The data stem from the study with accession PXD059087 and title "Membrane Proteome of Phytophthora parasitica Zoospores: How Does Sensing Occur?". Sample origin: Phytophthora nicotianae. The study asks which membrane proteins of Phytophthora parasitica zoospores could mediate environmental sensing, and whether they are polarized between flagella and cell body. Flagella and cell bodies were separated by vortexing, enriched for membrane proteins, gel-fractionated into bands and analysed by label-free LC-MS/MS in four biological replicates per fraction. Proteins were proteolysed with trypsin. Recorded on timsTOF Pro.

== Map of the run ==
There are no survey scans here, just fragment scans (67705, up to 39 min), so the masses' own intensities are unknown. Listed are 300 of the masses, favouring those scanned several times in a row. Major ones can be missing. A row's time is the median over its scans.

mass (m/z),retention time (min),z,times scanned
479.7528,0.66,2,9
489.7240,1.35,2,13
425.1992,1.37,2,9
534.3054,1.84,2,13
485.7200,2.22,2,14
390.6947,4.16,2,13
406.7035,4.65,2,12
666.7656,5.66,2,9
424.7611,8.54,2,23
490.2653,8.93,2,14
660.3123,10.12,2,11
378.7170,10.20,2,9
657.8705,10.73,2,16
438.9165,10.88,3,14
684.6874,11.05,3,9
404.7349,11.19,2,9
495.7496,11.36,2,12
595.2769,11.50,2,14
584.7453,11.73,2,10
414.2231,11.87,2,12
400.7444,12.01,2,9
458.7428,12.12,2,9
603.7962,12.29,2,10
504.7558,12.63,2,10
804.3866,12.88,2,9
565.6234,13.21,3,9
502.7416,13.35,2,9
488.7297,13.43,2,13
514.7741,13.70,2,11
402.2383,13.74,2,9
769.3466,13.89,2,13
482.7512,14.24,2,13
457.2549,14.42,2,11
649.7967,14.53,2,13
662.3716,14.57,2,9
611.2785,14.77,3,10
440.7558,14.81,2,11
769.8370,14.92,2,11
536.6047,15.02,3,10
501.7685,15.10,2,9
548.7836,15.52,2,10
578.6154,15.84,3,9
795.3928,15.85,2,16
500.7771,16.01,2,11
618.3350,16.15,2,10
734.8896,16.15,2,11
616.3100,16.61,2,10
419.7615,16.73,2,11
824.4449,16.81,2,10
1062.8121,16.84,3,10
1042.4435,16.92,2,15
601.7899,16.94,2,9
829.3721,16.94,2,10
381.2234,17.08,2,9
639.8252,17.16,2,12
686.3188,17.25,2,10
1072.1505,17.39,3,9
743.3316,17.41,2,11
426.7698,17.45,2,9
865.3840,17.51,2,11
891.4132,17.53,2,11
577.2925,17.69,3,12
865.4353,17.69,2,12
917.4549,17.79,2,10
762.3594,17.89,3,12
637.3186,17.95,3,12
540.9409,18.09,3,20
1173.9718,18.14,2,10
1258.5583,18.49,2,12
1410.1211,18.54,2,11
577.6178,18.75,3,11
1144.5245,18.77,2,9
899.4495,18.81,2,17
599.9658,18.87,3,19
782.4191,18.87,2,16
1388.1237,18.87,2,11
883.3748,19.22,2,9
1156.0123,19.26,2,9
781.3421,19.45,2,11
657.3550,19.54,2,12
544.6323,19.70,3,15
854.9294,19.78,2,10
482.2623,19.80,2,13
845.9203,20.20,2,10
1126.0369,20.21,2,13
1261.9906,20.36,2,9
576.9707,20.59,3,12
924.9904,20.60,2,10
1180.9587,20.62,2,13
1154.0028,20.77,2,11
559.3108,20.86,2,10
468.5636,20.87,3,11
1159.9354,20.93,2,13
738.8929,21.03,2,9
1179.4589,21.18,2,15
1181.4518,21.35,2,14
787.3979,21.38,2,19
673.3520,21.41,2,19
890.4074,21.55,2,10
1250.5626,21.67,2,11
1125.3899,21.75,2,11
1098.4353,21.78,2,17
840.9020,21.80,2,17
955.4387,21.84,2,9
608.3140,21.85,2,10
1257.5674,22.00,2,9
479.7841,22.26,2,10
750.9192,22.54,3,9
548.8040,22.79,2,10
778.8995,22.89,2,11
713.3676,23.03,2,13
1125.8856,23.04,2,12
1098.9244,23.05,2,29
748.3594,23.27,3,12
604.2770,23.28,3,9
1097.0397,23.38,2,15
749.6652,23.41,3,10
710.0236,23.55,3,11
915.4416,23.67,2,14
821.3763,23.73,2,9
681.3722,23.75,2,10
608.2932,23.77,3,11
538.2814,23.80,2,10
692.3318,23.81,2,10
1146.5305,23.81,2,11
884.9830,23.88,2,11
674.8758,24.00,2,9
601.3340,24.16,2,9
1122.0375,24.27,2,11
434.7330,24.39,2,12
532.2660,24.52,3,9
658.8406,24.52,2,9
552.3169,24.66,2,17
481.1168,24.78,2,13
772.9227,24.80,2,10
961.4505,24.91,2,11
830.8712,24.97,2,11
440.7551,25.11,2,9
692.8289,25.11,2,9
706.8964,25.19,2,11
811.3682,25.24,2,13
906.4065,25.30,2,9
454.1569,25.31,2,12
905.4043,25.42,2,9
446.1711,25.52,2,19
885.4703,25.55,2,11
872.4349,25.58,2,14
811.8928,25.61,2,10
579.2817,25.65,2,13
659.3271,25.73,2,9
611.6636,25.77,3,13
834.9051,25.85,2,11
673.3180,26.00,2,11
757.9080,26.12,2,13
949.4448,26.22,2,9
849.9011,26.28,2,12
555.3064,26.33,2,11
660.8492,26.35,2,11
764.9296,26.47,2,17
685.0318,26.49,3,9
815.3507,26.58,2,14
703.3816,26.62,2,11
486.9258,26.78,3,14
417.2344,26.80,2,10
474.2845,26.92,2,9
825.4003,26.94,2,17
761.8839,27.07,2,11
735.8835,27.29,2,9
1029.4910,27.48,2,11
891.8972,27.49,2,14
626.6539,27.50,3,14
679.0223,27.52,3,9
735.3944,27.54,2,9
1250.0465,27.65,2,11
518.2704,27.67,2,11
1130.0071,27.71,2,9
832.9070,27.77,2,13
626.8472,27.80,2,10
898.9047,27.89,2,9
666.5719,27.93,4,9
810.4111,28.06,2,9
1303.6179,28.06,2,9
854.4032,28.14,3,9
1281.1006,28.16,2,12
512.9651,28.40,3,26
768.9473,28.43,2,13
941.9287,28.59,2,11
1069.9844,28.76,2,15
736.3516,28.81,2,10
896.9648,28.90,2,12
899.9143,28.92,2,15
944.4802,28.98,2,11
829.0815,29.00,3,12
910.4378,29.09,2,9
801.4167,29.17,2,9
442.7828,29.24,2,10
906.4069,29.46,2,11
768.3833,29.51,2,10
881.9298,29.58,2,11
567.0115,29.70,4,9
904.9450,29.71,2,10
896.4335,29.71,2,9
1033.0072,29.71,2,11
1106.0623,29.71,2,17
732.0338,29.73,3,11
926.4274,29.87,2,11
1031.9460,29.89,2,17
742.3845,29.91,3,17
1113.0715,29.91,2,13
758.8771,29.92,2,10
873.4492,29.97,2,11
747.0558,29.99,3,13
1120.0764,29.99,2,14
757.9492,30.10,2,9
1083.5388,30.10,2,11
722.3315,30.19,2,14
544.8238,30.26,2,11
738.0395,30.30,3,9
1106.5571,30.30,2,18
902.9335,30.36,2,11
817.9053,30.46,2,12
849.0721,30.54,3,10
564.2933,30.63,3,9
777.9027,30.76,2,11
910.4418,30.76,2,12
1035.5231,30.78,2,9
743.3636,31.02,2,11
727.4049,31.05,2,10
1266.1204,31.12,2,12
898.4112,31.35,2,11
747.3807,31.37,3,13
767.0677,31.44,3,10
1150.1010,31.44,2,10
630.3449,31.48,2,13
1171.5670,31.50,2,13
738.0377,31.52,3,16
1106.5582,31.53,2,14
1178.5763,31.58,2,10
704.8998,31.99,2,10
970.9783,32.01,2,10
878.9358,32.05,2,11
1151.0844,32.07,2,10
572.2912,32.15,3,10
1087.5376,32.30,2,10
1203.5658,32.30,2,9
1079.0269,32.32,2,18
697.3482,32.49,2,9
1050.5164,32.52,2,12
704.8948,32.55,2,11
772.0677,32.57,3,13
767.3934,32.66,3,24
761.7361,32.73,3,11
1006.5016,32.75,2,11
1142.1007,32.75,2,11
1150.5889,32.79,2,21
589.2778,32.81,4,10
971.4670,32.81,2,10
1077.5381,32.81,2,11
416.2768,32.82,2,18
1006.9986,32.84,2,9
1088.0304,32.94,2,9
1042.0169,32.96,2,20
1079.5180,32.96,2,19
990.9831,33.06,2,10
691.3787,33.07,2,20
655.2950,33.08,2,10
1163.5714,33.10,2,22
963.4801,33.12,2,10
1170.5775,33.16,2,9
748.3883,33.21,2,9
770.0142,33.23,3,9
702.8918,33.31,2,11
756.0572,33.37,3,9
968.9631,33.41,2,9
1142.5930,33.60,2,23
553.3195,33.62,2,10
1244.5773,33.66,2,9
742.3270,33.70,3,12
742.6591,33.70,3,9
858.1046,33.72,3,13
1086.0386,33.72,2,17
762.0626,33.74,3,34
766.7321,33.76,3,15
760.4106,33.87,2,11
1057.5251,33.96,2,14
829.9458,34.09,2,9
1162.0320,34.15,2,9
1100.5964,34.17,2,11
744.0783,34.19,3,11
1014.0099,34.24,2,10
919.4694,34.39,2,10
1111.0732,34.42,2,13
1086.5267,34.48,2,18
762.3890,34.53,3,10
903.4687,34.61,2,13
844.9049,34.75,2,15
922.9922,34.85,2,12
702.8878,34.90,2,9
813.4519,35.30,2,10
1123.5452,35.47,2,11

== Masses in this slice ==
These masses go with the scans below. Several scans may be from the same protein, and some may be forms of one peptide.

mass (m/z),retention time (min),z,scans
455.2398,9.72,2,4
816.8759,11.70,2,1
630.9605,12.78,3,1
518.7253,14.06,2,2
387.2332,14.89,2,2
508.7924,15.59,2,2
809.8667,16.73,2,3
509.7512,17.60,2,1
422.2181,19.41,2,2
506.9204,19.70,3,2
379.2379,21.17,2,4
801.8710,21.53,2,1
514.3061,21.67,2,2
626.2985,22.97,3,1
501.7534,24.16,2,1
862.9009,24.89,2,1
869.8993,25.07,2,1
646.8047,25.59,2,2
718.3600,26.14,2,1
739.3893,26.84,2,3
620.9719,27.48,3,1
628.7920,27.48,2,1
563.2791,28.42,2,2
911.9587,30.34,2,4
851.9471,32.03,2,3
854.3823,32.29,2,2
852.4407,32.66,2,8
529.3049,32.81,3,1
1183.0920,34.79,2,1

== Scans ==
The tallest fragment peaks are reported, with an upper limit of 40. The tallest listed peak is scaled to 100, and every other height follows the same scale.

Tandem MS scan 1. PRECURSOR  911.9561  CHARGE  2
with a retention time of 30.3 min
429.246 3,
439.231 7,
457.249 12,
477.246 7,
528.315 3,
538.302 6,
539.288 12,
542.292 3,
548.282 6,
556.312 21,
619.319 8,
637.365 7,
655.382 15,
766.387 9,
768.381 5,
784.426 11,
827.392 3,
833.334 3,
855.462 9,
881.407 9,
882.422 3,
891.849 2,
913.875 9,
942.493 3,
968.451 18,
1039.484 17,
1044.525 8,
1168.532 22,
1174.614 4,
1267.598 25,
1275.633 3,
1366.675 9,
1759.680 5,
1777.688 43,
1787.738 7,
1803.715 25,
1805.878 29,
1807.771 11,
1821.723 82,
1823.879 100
Suggested sequence: GLNTAVVEASDFAAGTSGR
Estimated confidence: very high, 99%
Alternative assignments: none in contention
Protein: Glycerol-3-phosphate dehydrogenase (AM587_10005591, W2GX94)
Matched peaks:
a5 429.25
b5-H2O 439.23
b5 457.25
y5 477.25
a6 528.32
b6-H2O 538.30
b6-NH3 539.29
y6 548.28
b6 556.31
y7 619.32
b7-H2O 637.37
b7 655.38
y8 766.39
b8 784.43
b9 855.46
y9 881.41
b10 942.49
y10 968.45
y11 1039.48
y12 1168.53
y13 1267.60
b13 1275.63
y14 1366.68

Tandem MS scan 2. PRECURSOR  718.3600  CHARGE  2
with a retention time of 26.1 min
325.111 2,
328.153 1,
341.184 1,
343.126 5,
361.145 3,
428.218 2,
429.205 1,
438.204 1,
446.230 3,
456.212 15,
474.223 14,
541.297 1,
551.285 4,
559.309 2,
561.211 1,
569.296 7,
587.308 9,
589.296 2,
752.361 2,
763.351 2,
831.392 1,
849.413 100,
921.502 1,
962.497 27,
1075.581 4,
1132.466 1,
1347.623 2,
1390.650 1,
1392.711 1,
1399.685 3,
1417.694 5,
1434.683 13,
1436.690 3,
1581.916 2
Suggested sequence: DGSTIIPYETPSR
Estimated confidence: high, 90%
Alternative assignments: none in contention
Protein: Glycerol-3-phosphate dehydrogenase (AM587_10005591, W2GX94)
Matched peaks:
internal ETP 328.15
b4-H2O 343.13
b5-H2O 456.21
b5 474.22
a6 559.31
b6-H2O 569.30
b6 587.31
y5 589.30
y6 752.36
y7 849.41
y8 962.50
y9 1075.58

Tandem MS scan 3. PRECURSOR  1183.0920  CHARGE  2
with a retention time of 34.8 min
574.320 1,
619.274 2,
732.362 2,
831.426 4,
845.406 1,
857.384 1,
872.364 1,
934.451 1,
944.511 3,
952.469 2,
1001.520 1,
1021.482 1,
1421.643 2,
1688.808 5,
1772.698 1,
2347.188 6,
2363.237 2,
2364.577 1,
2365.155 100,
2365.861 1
Suggested sequence: EQFDVLVIGGGATGSGC(cam)ALDAATR
Estimated confidence: high, 90%
Alternative assignments: none in contention
Protein: Glycerol-3-phosphate dehydrogenase (AM587_10005591, W2GX94)
Matched peaks:
b5 619.27
b6 732.36
b7 831.43
y9 934.45
b8 944.51
b9 1001.52
y10 1021.48
y16 1421.64
precursor 2365.16

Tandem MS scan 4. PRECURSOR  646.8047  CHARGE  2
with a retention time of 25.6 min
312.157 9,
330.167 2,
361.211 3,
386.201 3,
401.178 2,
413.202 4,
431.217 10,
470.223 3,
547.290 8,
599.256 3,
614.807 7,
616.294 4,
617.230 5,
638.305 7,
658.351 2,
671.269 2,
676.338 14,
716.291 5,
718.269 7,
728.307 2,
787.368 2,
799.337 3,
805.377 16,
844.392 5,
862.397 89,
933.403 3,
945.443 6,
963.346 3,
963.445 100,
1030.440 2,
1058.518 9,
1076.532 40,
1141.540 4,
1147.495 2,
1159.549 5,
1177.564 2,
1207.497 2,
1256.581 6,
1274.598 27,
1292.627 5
Suggested sequence: DTLTGEEWDVK
Estimated confidence: very high, 99%
Alternative assignments: none in contention
Protein: Glycerol-3-phosphate dehydrogenase (AM587_10005591, W2GX94)
Matched peaks:
b3-H2O 312.16
b3 330.17
y3 361.21
b4-H2O 413.20
b4 431.22
b5-H2O 470.22
y4 547.29
y5 676.34
b7-H2O 728.31
y6-H2O 787.37
y6 805.38
y7-H2O 844.39
y7 862.40
y8-H2O 945.44
y8 963.45
y9-H2O 1058.52
y9 1076.53

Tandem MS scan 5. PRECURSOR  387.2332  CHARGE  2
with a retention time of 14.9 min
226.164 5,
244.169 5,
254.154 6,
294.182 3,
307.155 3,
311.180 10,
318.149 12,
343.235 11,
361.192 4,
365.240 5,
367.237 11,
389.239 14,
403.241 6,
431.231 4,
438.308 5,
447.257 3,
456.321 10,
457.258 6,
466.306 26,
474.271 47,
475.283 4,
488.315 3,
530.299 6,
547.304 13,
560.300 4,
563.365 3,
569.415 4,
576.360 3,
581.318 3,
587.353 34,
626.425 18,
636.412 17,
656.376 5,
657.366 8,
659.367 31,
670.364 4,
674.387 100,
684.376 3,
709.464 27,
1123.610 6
Suggested sequence: M(ox)GLIVPK
Estimated confidence: high, 90%
Alternative assignments: none in contention
Protein: Glycerol-3-phosphate dehydrogenase (AM587_10005591, W2GX94)
Matched peaks:
y2 244.17
b3 318.15
y3 343.24
b4-CH4SO 367.24
a4 403.24
b4 431.23
y4-H2O 438.31
y4 456.32
b5-CH4SO 466.31
b5 530.30
y6 626.43

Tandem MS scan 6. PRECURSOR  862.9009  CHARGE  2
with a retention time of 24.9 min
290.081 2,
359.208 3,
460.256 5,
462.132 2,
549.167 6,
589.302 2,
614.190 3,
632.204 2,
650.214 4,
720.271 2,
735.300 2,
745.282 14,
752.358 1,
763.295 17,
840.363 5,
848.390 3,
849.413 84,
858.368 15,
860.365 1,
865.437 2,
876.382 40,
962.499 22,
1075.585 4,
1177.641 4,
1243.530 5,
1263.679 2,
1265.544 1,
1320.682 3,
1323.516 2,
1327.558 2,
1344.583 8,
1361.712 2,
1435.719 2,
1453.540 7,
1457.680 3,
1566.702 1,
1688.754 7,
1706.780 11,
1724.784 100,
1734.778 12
Compared with scan 2, this peptide measures about 289.08 Da heavier. The peaks in common include that scan's y5, y6, y7, y8 and y9. Moved by the same mass: scan 2's b5 to 763.30 (b7 here), b6 to 876.38 (b8 here).
Suggested sequence: C(cam)EDGSTIIPYETPSR
Estimated confidence: very high, 99%
Alternative assignments: none in contention
Protein: Glycerol-3-phosphate dehydrogenase (AM587_10005591, W2GX94)
Matched peaks:
b2 290.08
y3 359.21
y4 460.26
b4 462.13
b5 549.17
y5 589.30
b6-H2O 632.20
b6 650.21
a7 735.30
b7-H2O 745.28
y6 752.36
b7 763.30
a8 848.39
y7 849.41
b8-H2O 858.37
b8 876.38
y8 962.50
y9 1075.59
y11 1263.68
b11 1265.54
y12 1320.68
y13 1435.72
precursor 1724.78

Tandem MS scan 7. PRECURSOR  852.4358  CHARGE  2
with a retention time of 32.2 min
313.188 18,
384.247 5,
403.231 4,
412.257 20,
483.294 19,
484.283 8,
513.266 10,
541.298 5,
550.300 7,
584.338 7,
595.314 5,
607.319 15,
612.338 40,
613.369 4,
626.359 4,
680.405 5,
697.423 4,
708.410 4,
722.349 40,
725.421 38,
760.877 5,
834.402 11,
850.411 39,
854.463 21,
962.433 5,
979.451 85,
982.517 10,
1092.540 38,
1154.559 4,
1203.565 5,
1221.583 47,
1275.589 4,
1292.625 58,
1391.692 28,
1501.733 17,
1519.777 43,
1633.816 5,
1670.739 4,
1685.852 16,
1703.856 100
Suggested sequence: ALQVAEIEQN(deam)GFLDR
Estimated confidence: very high, 99%
Alternative assignments: none in contention
Protein: Glycerol-3-phosphate dehydrogenase (AM587_10005591, W2GX94)
Matched peaks:
b3 313.19
y3 403.23
b4 412.26
b5 483.29
y4 550.30
a6 584.34
b6-NH3 595.31
y5 607.32
b6 612.34
a7 697.42
y6 722.35
b7 725.42
y7 850.41
b8 854.46
y8-NH3 962.43
y8 979.45
b9 982.52
y9 1092.54
y10-H2O 1203.57
y10 1221.58
y11-NH3 1275.59
y11 1292.63
y12 1391.69
y13-H2O 1501.73
precursor 1703.86

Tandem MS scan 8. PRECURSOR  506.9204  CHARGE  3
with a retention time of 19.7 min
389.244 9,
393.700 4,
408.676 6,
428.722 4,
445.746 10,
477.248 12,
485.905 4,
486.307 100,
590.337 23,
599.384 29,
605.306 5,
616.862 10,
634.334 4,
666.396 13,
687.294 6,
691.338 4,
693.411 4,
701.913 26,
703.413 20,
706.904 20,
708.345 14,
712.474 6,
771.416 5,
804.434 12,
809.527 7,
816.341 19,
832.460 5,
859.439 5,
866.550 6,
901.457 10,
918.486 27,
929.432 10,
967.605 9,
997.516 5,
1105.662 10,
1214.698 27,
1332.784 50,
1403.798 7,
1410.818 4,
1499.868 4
Suggested sequence: VVHM(ox)M(ox)GELLGWSK
Estimated confidence: high, 90%
Alternative assignments: none in contention
Protein: Glycerol-3-phosphate dehydrogenase (AM587_10005591, W2GX94)
Matched peaks:
b7++ 408.68
y4 477.25
y5 590.34
b6 687.29
y6 703.41
b7 816.34
y7 832.46
b8 929.43
Probable co-eluting peptide: NAVQHTGPILPITR, charge 3, m/z 506.29; its peaks: y4 486.31, b7 708.35, y6 712.47, y7 809.53, y8 866.55, b9 918.49

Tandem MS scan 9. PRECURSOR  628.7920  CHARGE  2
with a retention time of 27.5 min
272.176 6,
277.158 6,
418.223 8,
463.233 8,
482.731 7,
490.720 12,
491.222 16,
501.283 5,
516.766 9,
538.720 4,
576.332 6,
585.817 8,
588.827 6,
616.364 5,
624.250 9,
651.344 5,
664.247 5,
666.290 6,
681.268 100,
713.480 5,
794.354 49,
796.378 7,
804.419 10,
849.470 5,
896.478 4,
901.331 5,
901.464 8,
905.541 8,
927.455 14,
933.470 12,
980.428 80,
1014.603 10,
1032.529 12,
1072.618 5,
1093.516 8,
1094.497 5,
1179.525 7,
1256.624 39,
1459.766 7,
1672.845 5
Suggested sequence: YLWIGC(cam)SDSR
Estimated confidence: high, 95%
Alternative assignments: none in contention
Protein: Carbonic anhydrase (L915_03927, W2HC14)
Matched peaks:
b2 277.16
b3 463.23
y8++ 490.72
b4 576.33
y5 624.25
y6-NH3 664.25
y6 681.27
y7 794.35
y8 980.43
y9 1093.52

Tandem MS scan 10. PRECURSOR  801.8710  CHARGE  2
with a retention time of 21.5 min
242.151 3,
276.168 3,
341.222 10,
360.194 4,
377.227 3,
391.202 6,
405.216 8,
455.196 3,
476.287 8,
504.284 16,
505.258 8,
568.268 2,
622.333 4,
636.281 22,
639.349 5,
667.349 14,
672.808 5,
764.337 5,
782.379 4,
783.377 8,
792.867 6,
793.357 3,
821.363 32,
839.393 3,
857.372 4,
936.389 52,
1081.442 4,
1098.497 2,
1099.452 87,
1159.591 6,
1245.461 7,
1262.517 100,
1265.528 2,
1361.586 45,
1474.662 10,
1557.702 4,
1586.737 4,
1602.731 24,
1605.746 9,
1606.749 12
Suggested sequence: GAIVYYDGQMNDTR
Estimated confidence: very high, 99%
Alternative assignments: none in contention
Protein: Glycerol-3-phosphate dehydrogenase (AM587_10005591, W2GX94)
Matched peaks:
b3 242.15
y2 276.17
b4 341.22
a5 476.29
b5 504.28
y5 636.28
a6 639.35
b6 667.35
y6 764.34
b7 782.38
precursor-H2O++ 792.87
precursor-NH3++ 793.36
y7 821.36
b8 839.39
y8 936.39
y9-H2O 1081.44
b10 1098.50
y9 1099.45
y10 1262.52
y11 1361.59
y12 1474.66
precursor 1602.73

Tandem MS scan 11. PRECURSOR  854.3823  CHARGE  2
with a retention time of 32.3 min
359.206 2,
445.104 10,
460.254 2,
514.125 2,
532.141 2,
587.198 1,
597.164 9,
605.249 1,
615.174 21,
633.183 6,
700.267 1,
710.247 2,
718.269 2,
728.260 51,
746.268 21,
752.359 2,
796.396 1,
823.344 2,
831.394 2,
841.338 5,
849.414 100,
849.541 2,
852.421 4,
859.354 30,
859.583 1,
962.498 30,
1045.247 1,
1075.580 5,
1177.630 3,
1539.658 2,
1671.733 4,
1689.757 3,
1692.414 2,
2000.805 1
Compared with scan 6, the neutral mass is about 17.04 Da lighter. Recurring here: scan 6's y3, y4, y6, y7, y8 and y9. Moved by the same mass: scan 6's b4 to 445.10, b5 to 532.14, b6 to 633.18, b7 to 746.27, b8 to 859.35.
Suggested sequence: C(pyrocam)EDGSTIIPYETPSR
Estimated confidence: moderate, 70%
Alternative assignments: none in contention
Protein: Glycerol-3-phosphate dehydrogenase (AM587_10005591, W2GX94), if the peptide is right
Matched peaks:
y3 359.21
b4 445.10
y4 460.25
b5-H2O 514.13
b5 532.14
b6-H2O 615.17
b6 633.18
a7 718.27
b7-H2O 728.26
b7 746.27
y6 752.36
y7-H2O 831.39
b8-H2O 841.34
y7 849.41
b8 859.35
y8 962.50
y9 1075.58

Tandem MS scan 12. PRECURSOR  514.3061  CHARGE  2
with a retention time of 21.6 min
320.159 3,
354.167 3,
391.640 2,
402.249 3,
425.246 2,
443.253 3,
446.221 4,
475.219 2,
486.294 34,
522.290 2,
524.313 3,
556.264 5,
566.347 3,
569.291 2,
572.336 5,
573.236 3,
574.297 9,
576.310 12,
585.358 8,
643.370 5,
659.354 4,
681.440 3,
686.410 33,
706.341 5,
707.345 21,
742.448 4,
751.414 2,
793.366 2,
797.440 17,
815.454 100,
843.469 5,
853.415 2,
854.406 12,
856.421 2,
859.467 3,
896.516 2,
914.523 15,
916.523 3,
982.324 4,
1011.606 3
Suggested sequence: LVETVPEIK
Estimated confidence: very high, 99%
Alternative assignments: none in contention
Protein: Glycerol-3-phosphate dehydrogenase (AM587_10005591, W2GX94)
Matched peaks:
b4 443.25
y4 486.29
b5-H2O 524.31
y5 585.36
y6 686.41
y7-H2O 797.44
y7 815.45
y8-H2O 896.52
y8 914.52

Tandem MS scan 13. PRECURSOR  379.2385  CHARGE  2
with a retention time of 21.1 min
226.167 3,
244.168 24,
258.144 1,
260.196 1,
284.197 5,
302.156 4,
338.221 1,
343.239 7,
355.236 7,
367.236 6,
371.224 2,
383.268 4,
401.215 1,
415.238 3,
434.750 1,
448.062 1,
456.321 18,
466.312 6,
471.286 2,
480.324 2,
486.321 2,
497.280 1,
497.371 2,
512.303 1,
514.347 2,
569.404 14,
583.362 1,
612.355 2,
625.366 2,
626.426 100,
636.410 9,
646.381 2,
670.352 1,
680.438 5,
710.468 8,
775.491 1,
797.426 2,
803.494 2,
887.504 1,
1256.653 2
Against scan 5, this peptide measures about 15.99 Da lighter. Shared peaks include scan 5's y2, y3, y4 and y6. Shifted by that mass: that scan's b3 to 302.16, b4 to 415.24.
Suggested sequence: MGLIVPK
Estimated confidence: very high, 99%
Alternative assignments: none in contention
Protein: Glycerol-3-phosphate dehydrogenase (AM587_10005591, W2GX94)
Matched peaks:
y2 244.17
internal GLI 284.20
b3 302.16
y3 343.24
internal GLIV 383.27
b4 415.24
y4 456.32
y5 569.40
y6 626.43

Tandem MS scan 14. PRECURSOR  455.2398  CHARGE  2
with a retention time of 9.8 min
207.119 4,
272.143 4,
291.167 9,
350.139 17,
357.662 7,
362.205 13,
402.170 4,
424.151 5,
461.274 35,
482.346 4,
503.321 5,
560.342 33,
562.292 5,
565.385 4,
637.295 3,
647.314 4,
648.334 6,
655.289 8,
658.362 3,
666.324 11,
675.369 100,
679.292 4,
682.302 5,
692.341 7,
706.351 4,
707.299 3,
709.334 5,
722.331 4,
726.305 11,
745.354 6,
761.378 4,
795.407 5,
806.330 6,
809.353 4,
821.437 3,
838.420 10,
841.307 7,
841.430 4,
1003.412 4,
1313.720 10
Suggested sequence: AYDVVAGSK
Estimated confidence: very high, 99%
Alternative assignments: none in contention
Protein: Glycerol-3-phosphate dehydrogenase (AM587_10005591, W2GX94)
Matched peaks:
y3 291.17
b3 350.14
y4 362.21
y5 461.27
y6 560.34
y7 675.37
b8-H2O 745.35

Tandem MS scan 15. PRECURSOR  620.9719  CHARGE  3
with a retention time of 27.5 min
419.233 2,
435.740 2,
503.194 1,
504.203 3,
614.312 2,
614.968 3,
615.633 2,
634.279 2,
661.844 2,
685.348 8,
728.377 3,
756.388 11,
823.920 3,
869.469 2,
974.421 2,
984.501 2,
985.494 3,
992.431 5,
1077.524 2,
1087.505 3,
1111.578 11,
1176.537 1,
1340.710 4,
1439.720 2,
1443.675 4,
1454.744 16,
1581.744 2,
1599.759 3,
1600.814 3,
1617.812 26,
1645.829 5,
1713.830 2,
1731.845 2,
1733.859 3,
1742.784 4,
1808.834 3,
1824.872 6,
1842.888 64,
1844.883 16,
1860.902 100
Suggested sequence: ENYNLDKDIAEHLMR
Estimated confidence: very high, 99%
Alternative assignments: none in contention
Protein: Glycerol-3-phosphate dehydrogenase (AM587_10005591, W2GX94)
Matched peaks:
b4-H2O 503.19
y10++ 614.31
precursor-H2O+++ 614.97
b5 634.28
y11-H2O++ 661.84
y5 685.35
y6 756.39
y7 869.47
b8-H2O 974.42
y8 984.50
b8 992.43
b9-H2O 1087.51
b10 1176.54
y11 1340.71
y12 1454.74
y13 1617.81
y14-H2O 1713.83
y14 1731.85
precursor 1860.90

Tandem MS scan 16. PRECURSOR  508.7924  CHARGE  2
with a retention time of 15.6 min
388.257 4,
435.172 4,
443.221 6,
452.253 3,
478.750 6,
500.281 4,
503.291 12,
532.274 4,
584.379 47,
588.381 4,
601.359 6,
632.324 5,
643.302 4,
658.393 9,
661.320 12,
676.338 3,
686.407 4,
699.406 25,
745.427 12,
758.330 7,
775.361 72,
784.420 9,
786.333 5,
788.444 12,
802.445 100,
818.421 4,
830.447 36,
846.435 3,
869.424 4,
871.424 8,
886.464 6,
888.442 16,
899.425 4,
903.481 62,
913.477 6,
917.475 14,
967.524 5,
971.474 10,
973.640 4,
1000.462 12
Suggested sequence: LTGSGDVLVR
Estimated confidence: high, 85%
Alternative assignments: none in contention
Protein: WW domain-containing protein (L917_13997, W2KQK7)
Matched peaks:
y9++ 452.25
precursor-NH3++ 500.28
y5 601.36
y6 658.39
y7 745.43
y8-H2O 784.42
y8 802.45
y9-NH3 886.46
y9 903.48

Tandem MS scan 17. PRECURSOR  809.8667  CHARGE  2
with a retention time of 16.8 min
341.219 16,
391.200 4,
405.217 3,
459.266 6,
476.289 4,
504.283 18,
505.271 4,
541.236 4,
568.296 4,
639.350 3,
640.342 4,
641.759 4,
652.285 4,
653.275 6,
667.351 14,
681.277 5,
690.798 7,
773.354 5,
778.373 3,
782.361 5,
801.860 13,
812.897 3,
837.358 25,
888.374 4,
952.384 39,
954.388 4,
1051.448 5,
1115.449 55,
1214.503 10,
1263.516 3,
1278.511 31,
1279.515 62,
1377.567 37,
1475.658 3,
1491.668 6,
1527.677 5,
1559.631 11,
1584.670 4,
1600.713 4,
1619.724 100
Compared with scan 10, this peptide measures about 15.99 Da heavier. Shared peaks include scan 10's b4, b5 and b6. Shifted by that mass: scan 10's y7 to 837.36, y8 to 952.38, y9 to 1115.45, y10 to 1278.51, y11 to 1377.57.
Suggested sequence: GAIVYYDGQM(ox)NDTR
Estimated confidence: high, 90%
Alternative assignments: none in contention
Protein: Glycerol-3-phosphate dehydrogenase (AM587_10005591, W2GX94)
Matched peaks:
b4 341.22
y3 391.20
a5 476.29
b5 504.28
internal VYYD 541.24
a6 639.35
b6 667.35
y7-CH4SO 773.35
y7 837.36
y8 952.38
y9-CH4SO 1051.45
y9 1115.45
y10 1278.51
y11 1377.57

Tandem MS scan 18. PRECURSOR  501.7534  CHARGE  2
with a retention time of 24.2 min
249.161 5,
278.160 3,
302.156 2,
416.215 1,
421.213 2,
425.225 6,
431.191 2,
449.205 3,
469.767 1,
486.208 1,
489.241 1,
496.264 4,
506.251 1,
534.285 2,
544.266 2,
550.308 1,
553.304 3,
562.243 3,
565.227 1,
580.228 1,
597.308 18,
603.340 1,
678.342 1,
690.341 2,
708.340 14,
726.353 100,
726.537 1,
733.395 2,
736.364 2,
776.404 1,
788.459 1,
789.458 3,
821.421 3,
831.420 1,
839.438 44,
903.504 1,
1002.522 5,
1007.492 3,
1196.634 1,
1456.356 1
Suggested sequence: YLETAFMK
Estimated confidence: very high, 99%
Alternative assignments: none in contention
Protein: Glycerol-3-phosphate dehydrogenase (AM587_10005591, W2GX94)
Matched peaks:
a2 249.16
y3 425.23
internal ETAF 449.21
b4-H2O 489.24
y4 496.26
y5 597.31
y6-H2O 708.34
y6 726.35
y7-H2O 821.42
y7 839.44

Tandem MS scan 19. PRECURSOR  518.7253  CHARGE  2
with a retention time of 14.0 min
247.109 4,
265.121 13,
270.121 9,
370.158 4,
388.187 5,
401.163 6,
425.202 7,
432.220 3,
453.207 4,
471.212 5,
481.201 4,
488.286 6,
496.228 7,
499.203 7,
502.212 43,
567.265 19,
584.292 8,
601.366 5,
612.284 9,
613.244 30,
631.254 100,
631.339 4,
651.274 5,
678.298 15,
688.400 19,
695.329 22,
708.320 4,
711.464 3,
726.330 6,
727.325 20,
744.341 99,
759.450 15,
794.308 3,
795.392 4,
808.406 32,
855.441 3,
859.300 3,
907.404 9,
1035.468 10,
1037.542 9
Suggested sequence: EYLETMHN
Estimated confidence: very high, 99%
Alternative assignments: none in contention
Protein: Glycerol-3-phosphate dehydrogenase (AM587_10005591, W2GX94)
Matched peaks:
a2 265.12
y2 270.12
internal TMH 370.16
b3-H2O 388.19
y3 401.16
internal ETMH 499.20
y4 502.21
y5-H2O 613.24
y5 631.25
y6-H2O 726.33
y6 744.34
y7 907.40

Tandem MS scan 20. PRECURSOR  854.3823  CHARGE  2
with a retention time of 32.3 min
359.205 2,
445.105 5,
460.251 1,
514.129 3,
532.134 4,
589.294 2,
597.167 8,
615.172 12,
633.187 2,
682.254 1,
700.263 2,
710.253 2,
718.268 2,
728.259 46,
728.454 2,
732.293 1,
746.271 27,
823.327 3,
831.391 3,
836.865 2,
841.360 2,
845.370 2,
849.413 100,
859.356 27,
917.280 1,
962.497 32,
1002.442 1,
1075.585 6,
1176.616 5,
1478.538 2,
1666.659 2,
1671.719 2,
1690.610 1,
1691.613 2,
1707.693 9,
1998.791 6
Against scan 6, this peptide measures about 17.04 Da lighter. Recurring here: that scan's y3, y4, y5, y7, y8 and y9. Moved by the same mass: that scan's b4 to 445.11, b5 to 532.13, b6 to 633.19, b7 to 746.27, b8 to 859.36.
Suggested sequence: C(pyrocam)EDGSTIIPYETPSR
Estimated confidence: moderate, 70%
Alternative assignments: none in contention
Protein: Glycerol-3-phosphate dehydrogenase (AM587_10005591, W2GX94), if the peptide is right
Matched peaks:
y3 359.21
b4 445.11
y4 460.25
b5-H2O 514.13
b5 532.13
y5 589.29
b6-H2O 615.17
b6 633.19
b7-H2O 728.26
b7 746.27
y7-H2O 831.39
precursor-H2O++ 845.37
y7 849.41
b8 859.36
y8 962.50
y9 1075.59
y10 1176.62

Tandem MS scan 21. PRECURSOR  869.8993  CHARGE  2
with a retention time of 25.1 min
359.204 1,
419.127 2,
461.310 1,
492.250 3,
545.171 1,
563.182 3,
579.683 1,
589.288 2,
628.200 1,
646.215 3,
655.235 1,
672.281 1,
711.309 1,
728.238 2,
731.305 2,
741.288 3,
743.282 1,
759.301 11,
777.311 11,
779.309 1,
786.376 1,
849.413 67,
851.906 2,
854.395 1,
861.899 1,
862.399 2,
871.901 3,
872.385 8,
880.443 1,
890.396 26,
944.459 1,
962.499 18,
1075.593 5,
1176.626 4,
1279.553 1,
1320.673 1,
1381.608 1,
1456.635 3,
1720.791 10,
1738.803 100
Against scan 6, the neutral mass is about 14.00 Da heavier. Shared peaks include scan 6's y3, y5, y7, y8, y9 and y12. Shifted by that mass: that scan's b8 to 890.40, b11 to 1279.55.
Suggested sequence: C(cam)E(me)DGSTIIPYETPSR
Estimated confidence: low, 55%
Alternative assignments: C(cam)ED(me)GSTIIPYETPSR [very low, 35%]
Protein: Glycerol-3-phosphate dehydrogenase (AM587_10005591, W2GX94)
Matched peaks under the best match:
y3 359.20
b3 419.13
b5-H2O 545.17
b5 563.18
y5 589.29
b6-H2O 646.22
b7-H2O 759.30
b7 777.31
y7 849.41
a8 862.40
b8-H2O 872.39
b8 890.40
y8 962.50
y9 1075.59
y10 1176.63
b11 1279.55
y12 1320.67
precursor 1738.80

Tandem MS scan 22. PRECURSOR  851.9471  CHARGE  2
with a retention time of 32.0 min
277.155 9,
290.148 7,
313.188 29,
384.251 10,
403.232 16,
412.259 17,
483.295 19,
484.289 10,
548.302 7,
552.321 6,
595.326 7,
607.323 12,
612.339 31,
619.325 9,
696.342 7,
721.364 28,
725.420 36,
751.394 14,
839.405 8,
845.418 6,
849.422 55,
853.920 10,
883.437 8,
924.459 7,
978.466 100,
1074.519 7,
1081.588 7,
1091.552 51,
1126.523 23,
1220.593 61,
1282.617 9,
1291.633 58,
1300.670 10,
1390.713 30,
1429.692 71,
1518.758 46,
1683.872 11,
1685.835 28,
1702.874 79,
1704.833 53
Relative to scan 7, the neutral mass is about 0.98 Da lighter. Recurring here: scan 7's b3, b4, b5, b6, b7, y3 and y5. Shifted by that mass: scan 7's y6 to 721.36, y7 to 849.42, y8 to 978.47, y9 to 1091.55, y10 to 1220.59.
Suggested sequence: ALQVAEIEQNGFLDR
Estimated confidence: very high, 99%
Alternative assignments: none in contention
Protein: Glycerol-3-phosphate dehydrogenase (AM587_10005591, W2GX94)
Matched peaks:
y2 290.15
b3 313.19
y3 403.23
b4 412.26
b5 483.30
y5 607.32
b6 612.34
y6 721.36
b7 725.42
y7 849.42
y8 978.47
y9-NH3 1074.52
y9 1091.55
y10 1220.59
y11 1291.63
b12 1300.67
y12 1390.71
y13 1518.76
precursor 1702.87

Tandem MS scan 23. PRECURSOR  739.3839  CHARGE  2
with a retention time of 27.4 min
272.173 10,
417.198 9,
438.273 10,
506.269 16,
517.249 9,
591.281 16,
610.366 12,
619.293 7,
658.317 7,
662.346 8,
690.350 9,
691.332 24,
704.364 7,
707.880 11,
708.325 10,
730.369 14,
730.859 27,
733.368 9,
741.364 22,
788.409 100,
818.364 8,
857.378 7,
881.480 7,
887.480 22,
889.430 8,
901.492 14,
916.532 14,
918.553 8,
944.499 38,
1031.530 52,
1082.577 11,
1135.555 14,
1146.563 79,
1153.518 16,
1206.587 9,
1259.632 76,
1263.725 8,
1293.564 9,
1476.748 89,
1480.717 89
Suggested sequence: AFIDSGVGM(ox)QLAPR
Estimated confidence: very high, 99%
Alternative assignments: none in contention
Protein: Glycerol-3-phosphate dehydrogenase (AM587_10005591, W2GX94)
Matched peaks:
y2 272.17
b6 591.28
b7 690.35
precursor-H2O++ 730.37
precursor-NH3++ 730.86
y7 788.41
y8 887.48
y9 944.50
y10 1031.53
b11 1135.56
y11 1146.56
b12 1206.59
y12 1259.63

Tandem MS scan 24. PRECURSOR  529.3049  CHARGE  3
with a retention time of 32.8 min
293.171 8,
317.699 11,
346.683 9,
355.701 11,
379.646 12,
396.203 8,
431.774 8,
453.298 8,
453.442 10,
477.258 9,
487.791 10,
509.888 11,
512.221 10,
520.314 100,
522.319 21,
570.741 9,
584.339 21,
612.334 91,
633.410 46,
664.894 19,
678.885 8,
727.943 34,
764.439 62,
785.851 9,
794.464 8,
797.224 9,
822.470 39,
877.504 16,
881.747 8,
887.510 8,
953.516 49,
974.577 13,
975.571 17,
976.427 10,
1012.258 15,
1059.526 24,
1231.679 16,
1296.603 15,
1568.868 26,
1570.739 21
Suggested sequence: MNRPLPIMIPIYK
Estimated confidence: very high, 99%
Alternative assignments: none in contention
Protein: Glycerol-3-phosphate dehydrogenase (AM587_10005591, W2GX94)
Matched peaks:
b6-NH3++ 346.68
b8++ 477.26
y8++ 487.79
y4 520.31
y10-NH3++ 584.34
b5 612.33
y12++ 727.94
y6 764.44
b7 822.47
b8 953.52
y8 974.58

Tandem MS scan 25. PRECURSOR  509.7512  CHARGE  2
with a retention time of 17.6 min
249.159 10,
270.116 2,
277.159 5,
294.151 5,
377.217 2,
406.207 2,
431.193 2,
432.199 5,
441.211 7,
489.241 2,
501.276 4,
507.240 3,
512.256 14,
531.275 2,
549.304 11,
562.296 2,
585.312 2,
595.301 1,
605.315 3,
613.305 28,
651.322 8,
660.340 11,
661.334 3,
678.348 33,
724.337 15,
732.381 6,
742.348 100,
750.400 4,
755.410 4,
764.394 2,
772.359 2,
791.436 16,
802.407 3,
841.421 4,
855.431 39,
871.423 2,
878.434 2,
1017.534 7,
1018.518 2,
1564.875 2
Compared with scan 18, this peptide measures about 16.00 Da heavier. Moved by the same mass: that scan's y3 to 441.21, y4 to 512.26, y5 to 613.31, y6 to 742.35, y7 to 855.43.
Suggested sequence: YLETAFM(ox)K
Estimated confidence: very high, 99%
Alternative assignments: none in contention
Protein: Glycerol-3-phosphate dehydrogenase (AM587_10005591, W2GX94)
Matched peaks:
a2 249.16
b2 277.16
y2 294.15
y3-CH4SO 377.22
y3 441.21
b4-H2O 489.24
b4 507.24
y4 512.26
y5-CH4SO 549.30
y5-H2O 595.30
y5 613.31
y6-CH4SO 678.35
y6-H2O 724.34
y6 742.35
y7-CH4SO 791.44
y7 855.43

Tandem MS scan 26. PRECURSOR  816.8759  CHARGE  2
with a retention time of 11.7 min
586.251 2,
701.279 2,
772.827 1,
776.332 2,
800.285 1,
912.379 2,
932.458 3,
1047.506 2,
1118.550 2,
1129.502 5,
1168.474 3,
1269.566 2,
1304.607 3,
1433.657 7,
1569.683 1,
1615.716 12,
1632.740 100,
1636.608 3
Suggested sequence: AQEGEADNNTVDIEK
Estimated confidence: high, 90%
Alternative assignments: none in contention
Protein: Carbonic anhydrase (L915_03927, W2HC14)
Matched peaks:
b6 586.25
b7 701.28
y9 1047.51
y10 1118.55
y12 1304.61
y13 1433.66
precursor 1632.74

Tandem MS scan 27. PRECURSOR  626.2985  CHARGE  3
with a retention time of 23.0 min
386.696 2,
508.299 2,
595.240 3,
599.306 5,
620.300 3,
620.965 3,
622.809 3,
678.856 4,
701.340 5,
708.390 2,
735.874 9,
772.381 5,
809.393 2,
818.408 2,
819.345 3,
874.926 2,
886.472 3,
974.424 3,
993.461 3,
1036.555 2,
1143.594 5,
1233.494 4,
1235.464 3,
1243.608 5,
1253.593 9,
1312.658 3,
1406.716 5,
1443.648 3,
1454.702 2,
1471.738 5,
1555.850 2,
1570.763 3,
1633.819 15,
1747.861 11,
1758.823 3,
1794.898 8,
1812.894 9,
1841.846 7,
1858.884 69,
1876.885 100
Relative to scan 15, the neutral mass is about 15.98 Da heavier. Moved by the same mass: that scan's y5 to 701.34, y6 to 772.38, y13 to 1633.82, y14 to 1747.86.
Suggested sequence: ENYNLDKDIAEHLM(ox)R
Estimated confidence: very high, 99%
Alternative assignments: none in contention
Protein: Glycerol-3-phosphate dehydrogenase (AM587_10005591, W2GX94)
Matched peaks:
y6++ 386.70
y4-CH4SO 508.30
precursor-H2O+++ 620.30
y11++ 678.86
y5 701.34
y12++ 735.87
y6 772.38
b8-H2O 974.42
y10 1243.61
y13 1633.82
y14 1747.86

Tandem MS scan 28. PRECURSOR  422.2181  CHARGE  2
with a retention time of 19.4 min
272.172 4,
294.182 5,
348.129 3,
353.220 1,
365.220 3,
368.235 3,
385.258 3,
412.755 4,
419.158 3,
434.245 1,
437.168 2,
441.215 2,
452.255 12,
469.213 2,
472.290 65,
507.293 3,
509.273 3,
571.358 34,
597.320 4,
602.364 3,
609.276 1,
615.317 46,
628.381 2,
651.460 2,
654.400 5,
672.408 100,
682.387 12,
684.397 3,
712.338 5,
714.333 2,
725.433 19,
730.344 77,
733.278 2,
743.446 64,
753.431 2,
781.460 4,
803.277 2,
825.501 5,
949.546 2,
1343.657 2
Suggested sequence: LDYSAFK
Estimated confidence: very high, 99%
Alternative assignments: none in contention
Protein: Glycerol-3-phosphate dehydrogenase (AM587_10005591, W2GX94)
Matched peaks:
y2 294.18
y3 365.22
y4-H2O 434.25
internal DYSA 437.17
y4 452.26
internal YSAF 469.21
y5 615.32
y6-H2O 712.34
y6 730.34
Probable co-eluting peptide: VATVSLPR, charge 2, m/z 421.76; its peaks: y2 272.17, y3 385.26, y4 472.29, y5 571.36, y6 672.41, y7 743.45

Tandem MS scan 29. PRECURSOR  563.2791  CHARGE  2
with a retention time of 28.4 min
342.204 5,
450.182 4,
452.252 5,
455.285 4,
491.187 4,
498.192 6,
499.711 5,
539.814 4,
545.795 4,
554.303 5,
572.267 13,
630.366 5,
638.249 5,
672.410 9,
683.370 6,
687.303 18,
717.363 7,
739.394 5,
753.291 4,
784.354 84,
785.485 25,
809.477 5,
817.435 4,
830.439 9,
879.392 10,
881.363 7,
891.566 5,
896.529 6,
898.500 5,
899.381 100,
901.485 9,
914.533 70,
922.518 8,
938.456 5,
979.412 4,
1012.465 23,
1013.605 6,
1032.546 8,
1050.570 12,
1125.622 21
Suggested sequence: LLDPDYFDK
Estimated confidence: very high, 99%
Alternative assignments: none in contention
Protein: Carbonic anhydrase (L915_03927, W2HC14)
Matched peaks:
b3 342.20
internal PDYFD 638.25
y5 687.30
y6 784.35
y7-H2O 881.36
y7 899.38
y8 1012.47

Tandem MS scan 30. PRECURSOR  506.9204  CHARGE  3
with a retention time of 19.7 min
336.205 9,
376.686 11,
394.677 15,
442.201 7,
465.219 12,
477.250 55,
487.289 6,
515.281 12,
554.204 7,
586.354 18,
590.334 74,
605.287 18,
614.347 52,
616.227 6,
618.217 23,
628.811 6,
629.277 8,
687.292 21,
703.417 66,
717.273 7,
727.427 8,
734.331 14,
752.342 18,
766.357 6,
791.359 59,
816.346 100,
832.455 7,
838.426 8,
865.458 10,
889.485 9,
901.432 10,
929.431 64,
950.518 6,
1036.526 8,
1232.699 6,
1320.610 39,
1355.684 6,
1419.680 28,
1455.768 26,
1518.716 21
Same precursor as scan 8 and at about the same time. The peaks in common include that scan's b6, b7, b8, y4, y5, y6 and y7.
Suggested sequence: VVHM(ox)M(ox)GELLGWSK
Estimated confidence: very high, 99%
Alternative assignments: none in contention
Protein: Glycerol-3-phosphate dehydrogenase (AM587_10005591, W2GX94)
Matched peaks:
b3 336.21
b8++ 465.22
y4 477.25
y5 590.33
b6 687.29
y6 703.42
b7-CH4SO 752.34
b7 816.35
y7 832.46
y8 889.49
a8 901.43
b8 929.43
y9 1036.53
y11 1320.61
y12-CH4SO 1355.68
y12 1419.68

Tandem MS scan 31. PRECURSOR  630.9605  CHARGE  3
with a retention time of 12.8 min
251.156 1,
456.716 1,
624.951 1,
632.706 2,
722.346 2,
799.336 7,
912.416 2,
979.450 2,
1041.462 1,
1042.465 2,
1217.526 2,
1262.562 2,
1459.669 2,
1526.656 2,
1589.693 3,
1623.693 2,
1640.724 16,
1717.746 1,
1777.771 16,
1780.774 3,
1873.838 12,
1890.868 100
Suggested sequence: LHNDELQEIDDHEQR
Estimated confidence: very high, 99%
Alternative assignments: none in contention
Protein: Carbonic anhydrase (L915_03927, W2HC14)
Matched peaks:
y7++ 456.72
precursor-H2O+++ 624.95
b6 722.35
y6 799.34
y7 912.42
b8 979.45
y8 1041.46
b12 1459.67
y12 1526.66
y13-NH3 1623.69
y13 1640.72
y14 1777.77
precursor 1890.87

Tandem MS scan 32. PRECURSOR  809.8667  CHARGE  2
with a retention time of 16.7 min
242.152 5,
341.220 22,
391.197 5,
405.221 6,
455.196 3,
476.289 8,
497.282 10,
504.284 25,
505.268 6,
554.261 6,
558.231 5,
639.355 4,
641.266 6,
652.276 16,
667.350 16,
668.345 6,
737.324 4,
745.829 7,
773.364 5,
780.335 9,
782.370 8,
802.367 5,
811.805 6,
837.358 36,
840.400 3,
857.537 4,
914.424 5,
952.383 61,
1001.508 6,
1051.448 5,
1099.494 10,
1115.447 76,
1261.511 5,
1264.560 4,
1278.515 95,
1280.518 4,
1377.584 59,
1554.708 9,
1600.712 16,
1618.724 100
The same precursor as scan 17 and at about the same time. Shared peaks include that scan's b5, b6, y3, y7, y8, y9, y10 and y11.
Suggested sequence: GAIVYYDGQM(ox)NDTR
Estimated confidence: very high, 99%
Alternative assignments: none in contention
Protein: Glycerol-3-phosphate dehydrogenase (AM587_10005591, W2GX94)
Matched peaks:
b3 242.15
b4 341.22
y3 391.20
a5 476.29
b5 504.28
y9++ 558.23
a6 639.36
y5 652.28
b6 667.35
y12-NH3++ 737.32
y12++ 745.83
y7-CH4SO 773.36
y6 780.34
b7 782.37
y7 837.36
y8 952.38
y9-CH4SO 1051.45
y9 1115.45
y10 1278.52
y11 1377.58
precursor 1618.72

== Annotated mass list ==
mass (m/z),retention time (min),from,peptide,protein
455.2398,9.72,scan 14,AYDVVAGSK,Glycerol-3-phosphate dehydrogenase (W2GX94)
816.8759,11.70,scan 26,AQEGEADNNTVDIEK,Carbonic anhydrase (W2HC14)
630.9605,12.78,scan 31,LHNDELQEIDDHEQR,Carbonic anhydrase (W2HC14)
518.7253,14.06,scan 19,EYLETMHN,Glycerol-3-phosphate dehydrogenase (W2GX94)
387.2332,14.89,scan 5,M(ox)GLIVPK,Glycerol-3-phosphate dehydrogenase (W2GX94)
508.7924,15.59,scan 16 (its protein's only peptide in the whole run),LTGSGDVLVR,WW domain-containing protein (W2KQK7) (rests on one peptide)
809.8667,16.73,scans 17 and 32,GAIVYYDGQM(ox)NDTR,Glycerol-3-phosphate dehydrogenase (W2GX94)
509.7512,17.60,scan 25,YLETAFM(ox)K,Glycerol-3-phosphate dehydrogenase (W2GX94)
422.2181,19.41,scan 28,LDYSAFK,Glycerol-3-phosphate dehydrogenase (W2GX94)
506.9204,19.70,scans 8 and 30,VVHM(ox)M(ox)GELLGWSK,Glycerol-3-phosphate dehydrogenase (W2GX94)
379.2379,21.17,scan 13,MGLIVPK,Glycerol-3-phosphate dehydrogenase (W2GX94)
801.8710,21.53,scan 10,GAIVYYDGQMNDTR,Glycerol-3-phosphate dehydrogenase (W2GX94)
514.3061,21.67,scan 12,LVETVPEIK,Glycerol-3-phosphate dehydrogenase (W2GX94)
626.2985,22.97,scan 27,ENYNLDKDIAEHLM(ox)R,Glycerol-3-phosphate dehydrogenase (W2GX94)
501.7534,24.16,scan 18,YLETAFMK,Glycerol-3-phosphate dehydrogenase (W2GX94)
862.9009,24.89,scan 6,C(cam)EDGSTIIPYETPSR,Glycerol-3-phosphate dehydrogenase (W2GX94)
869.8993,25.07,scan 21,C(cam)E(me)DGSTIIPYETPSR (site uncertain),Glycerol-3-phosphate dehydrogenase (W2GX94)
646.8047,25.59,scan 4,DTLTGEEWDVK,Glycerol-3-phosphate dehydrogenase (W2GX94)
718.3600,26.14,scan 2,DGSTIIPYETPSR,Glycerol-3-phosphate dehydrogenase (W2GX94)
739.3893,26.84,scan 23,AFIDSGVGM(ox)QLAPR,Glycerol-3-phosphate dehydrogenase (W2GX94)
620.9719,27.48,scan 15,ENYNLDKDIAEHLMR,Glycerol-3-phosphate dehydrogenase (W2GX94)
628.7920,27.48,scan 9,YLWIGC(cam)SDSR,Carbonic anhydrase (W2HC14)
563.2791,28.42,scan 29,LLDPDYFDK,Carbonic anhydrase (W2HC14)
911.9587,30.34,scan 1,GLNTAVVEASDFAAGTSGR,Glycerol-3-phosphate dehydrogenase (W2GX94)
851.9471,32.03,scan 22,ALQVAEIEQNGFLDR,Glycerol-3-phosphate dehydrogenase (W2GX94)
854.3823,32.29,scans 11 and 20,C(pyrocam)EDGSTIIPYETPSR (uncertain),"Glycerol-3-phosphate dehydrogenase (W2GX94), if the peptide is right"
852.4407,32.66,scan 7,ALQVAEIEQN(deam)GFLDR,Glycerol-3-phosphate dehydrogenase (W2GX94)
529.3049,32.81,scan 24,MNRPLPIMIPIYK,Glycerol-3-phosphate dehydrogenase (W2GX94)
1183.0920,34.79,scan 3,EQFDVLVIGGGATGSGC(cam)ALDAATR,Glycerol-3-phosphate dehydrogenase (W2GX94)

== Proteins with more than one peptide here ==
- Scans 1, 2, 3, 4, 5, 6, 7, 8, 10, 12, 13, 14, 15, 17, 18, 19, 21, 22, 23, 24, 25, 27, 28, 30 and 32: 17 peptides of Glycerol-3-phosphate dehydrogenase (AM587_10005591, W2GX94). These scans cover residues 46-60, 70-112, 123-137, 156-168, 181-189, 217-230, 270-280, 326-332, 449-457, 493-507, 513-527, 570-596 and 608-615 of its 615 residues. Scans 11 and 20 may belong here too.
- Scans 9, 26, 29 and 31: 4 peptides of Carbonic anhydrase (L915_03927, W2HC14). These scans cover residues 52-60, 69-78, 161-175 and 303-317 of its 324 residues.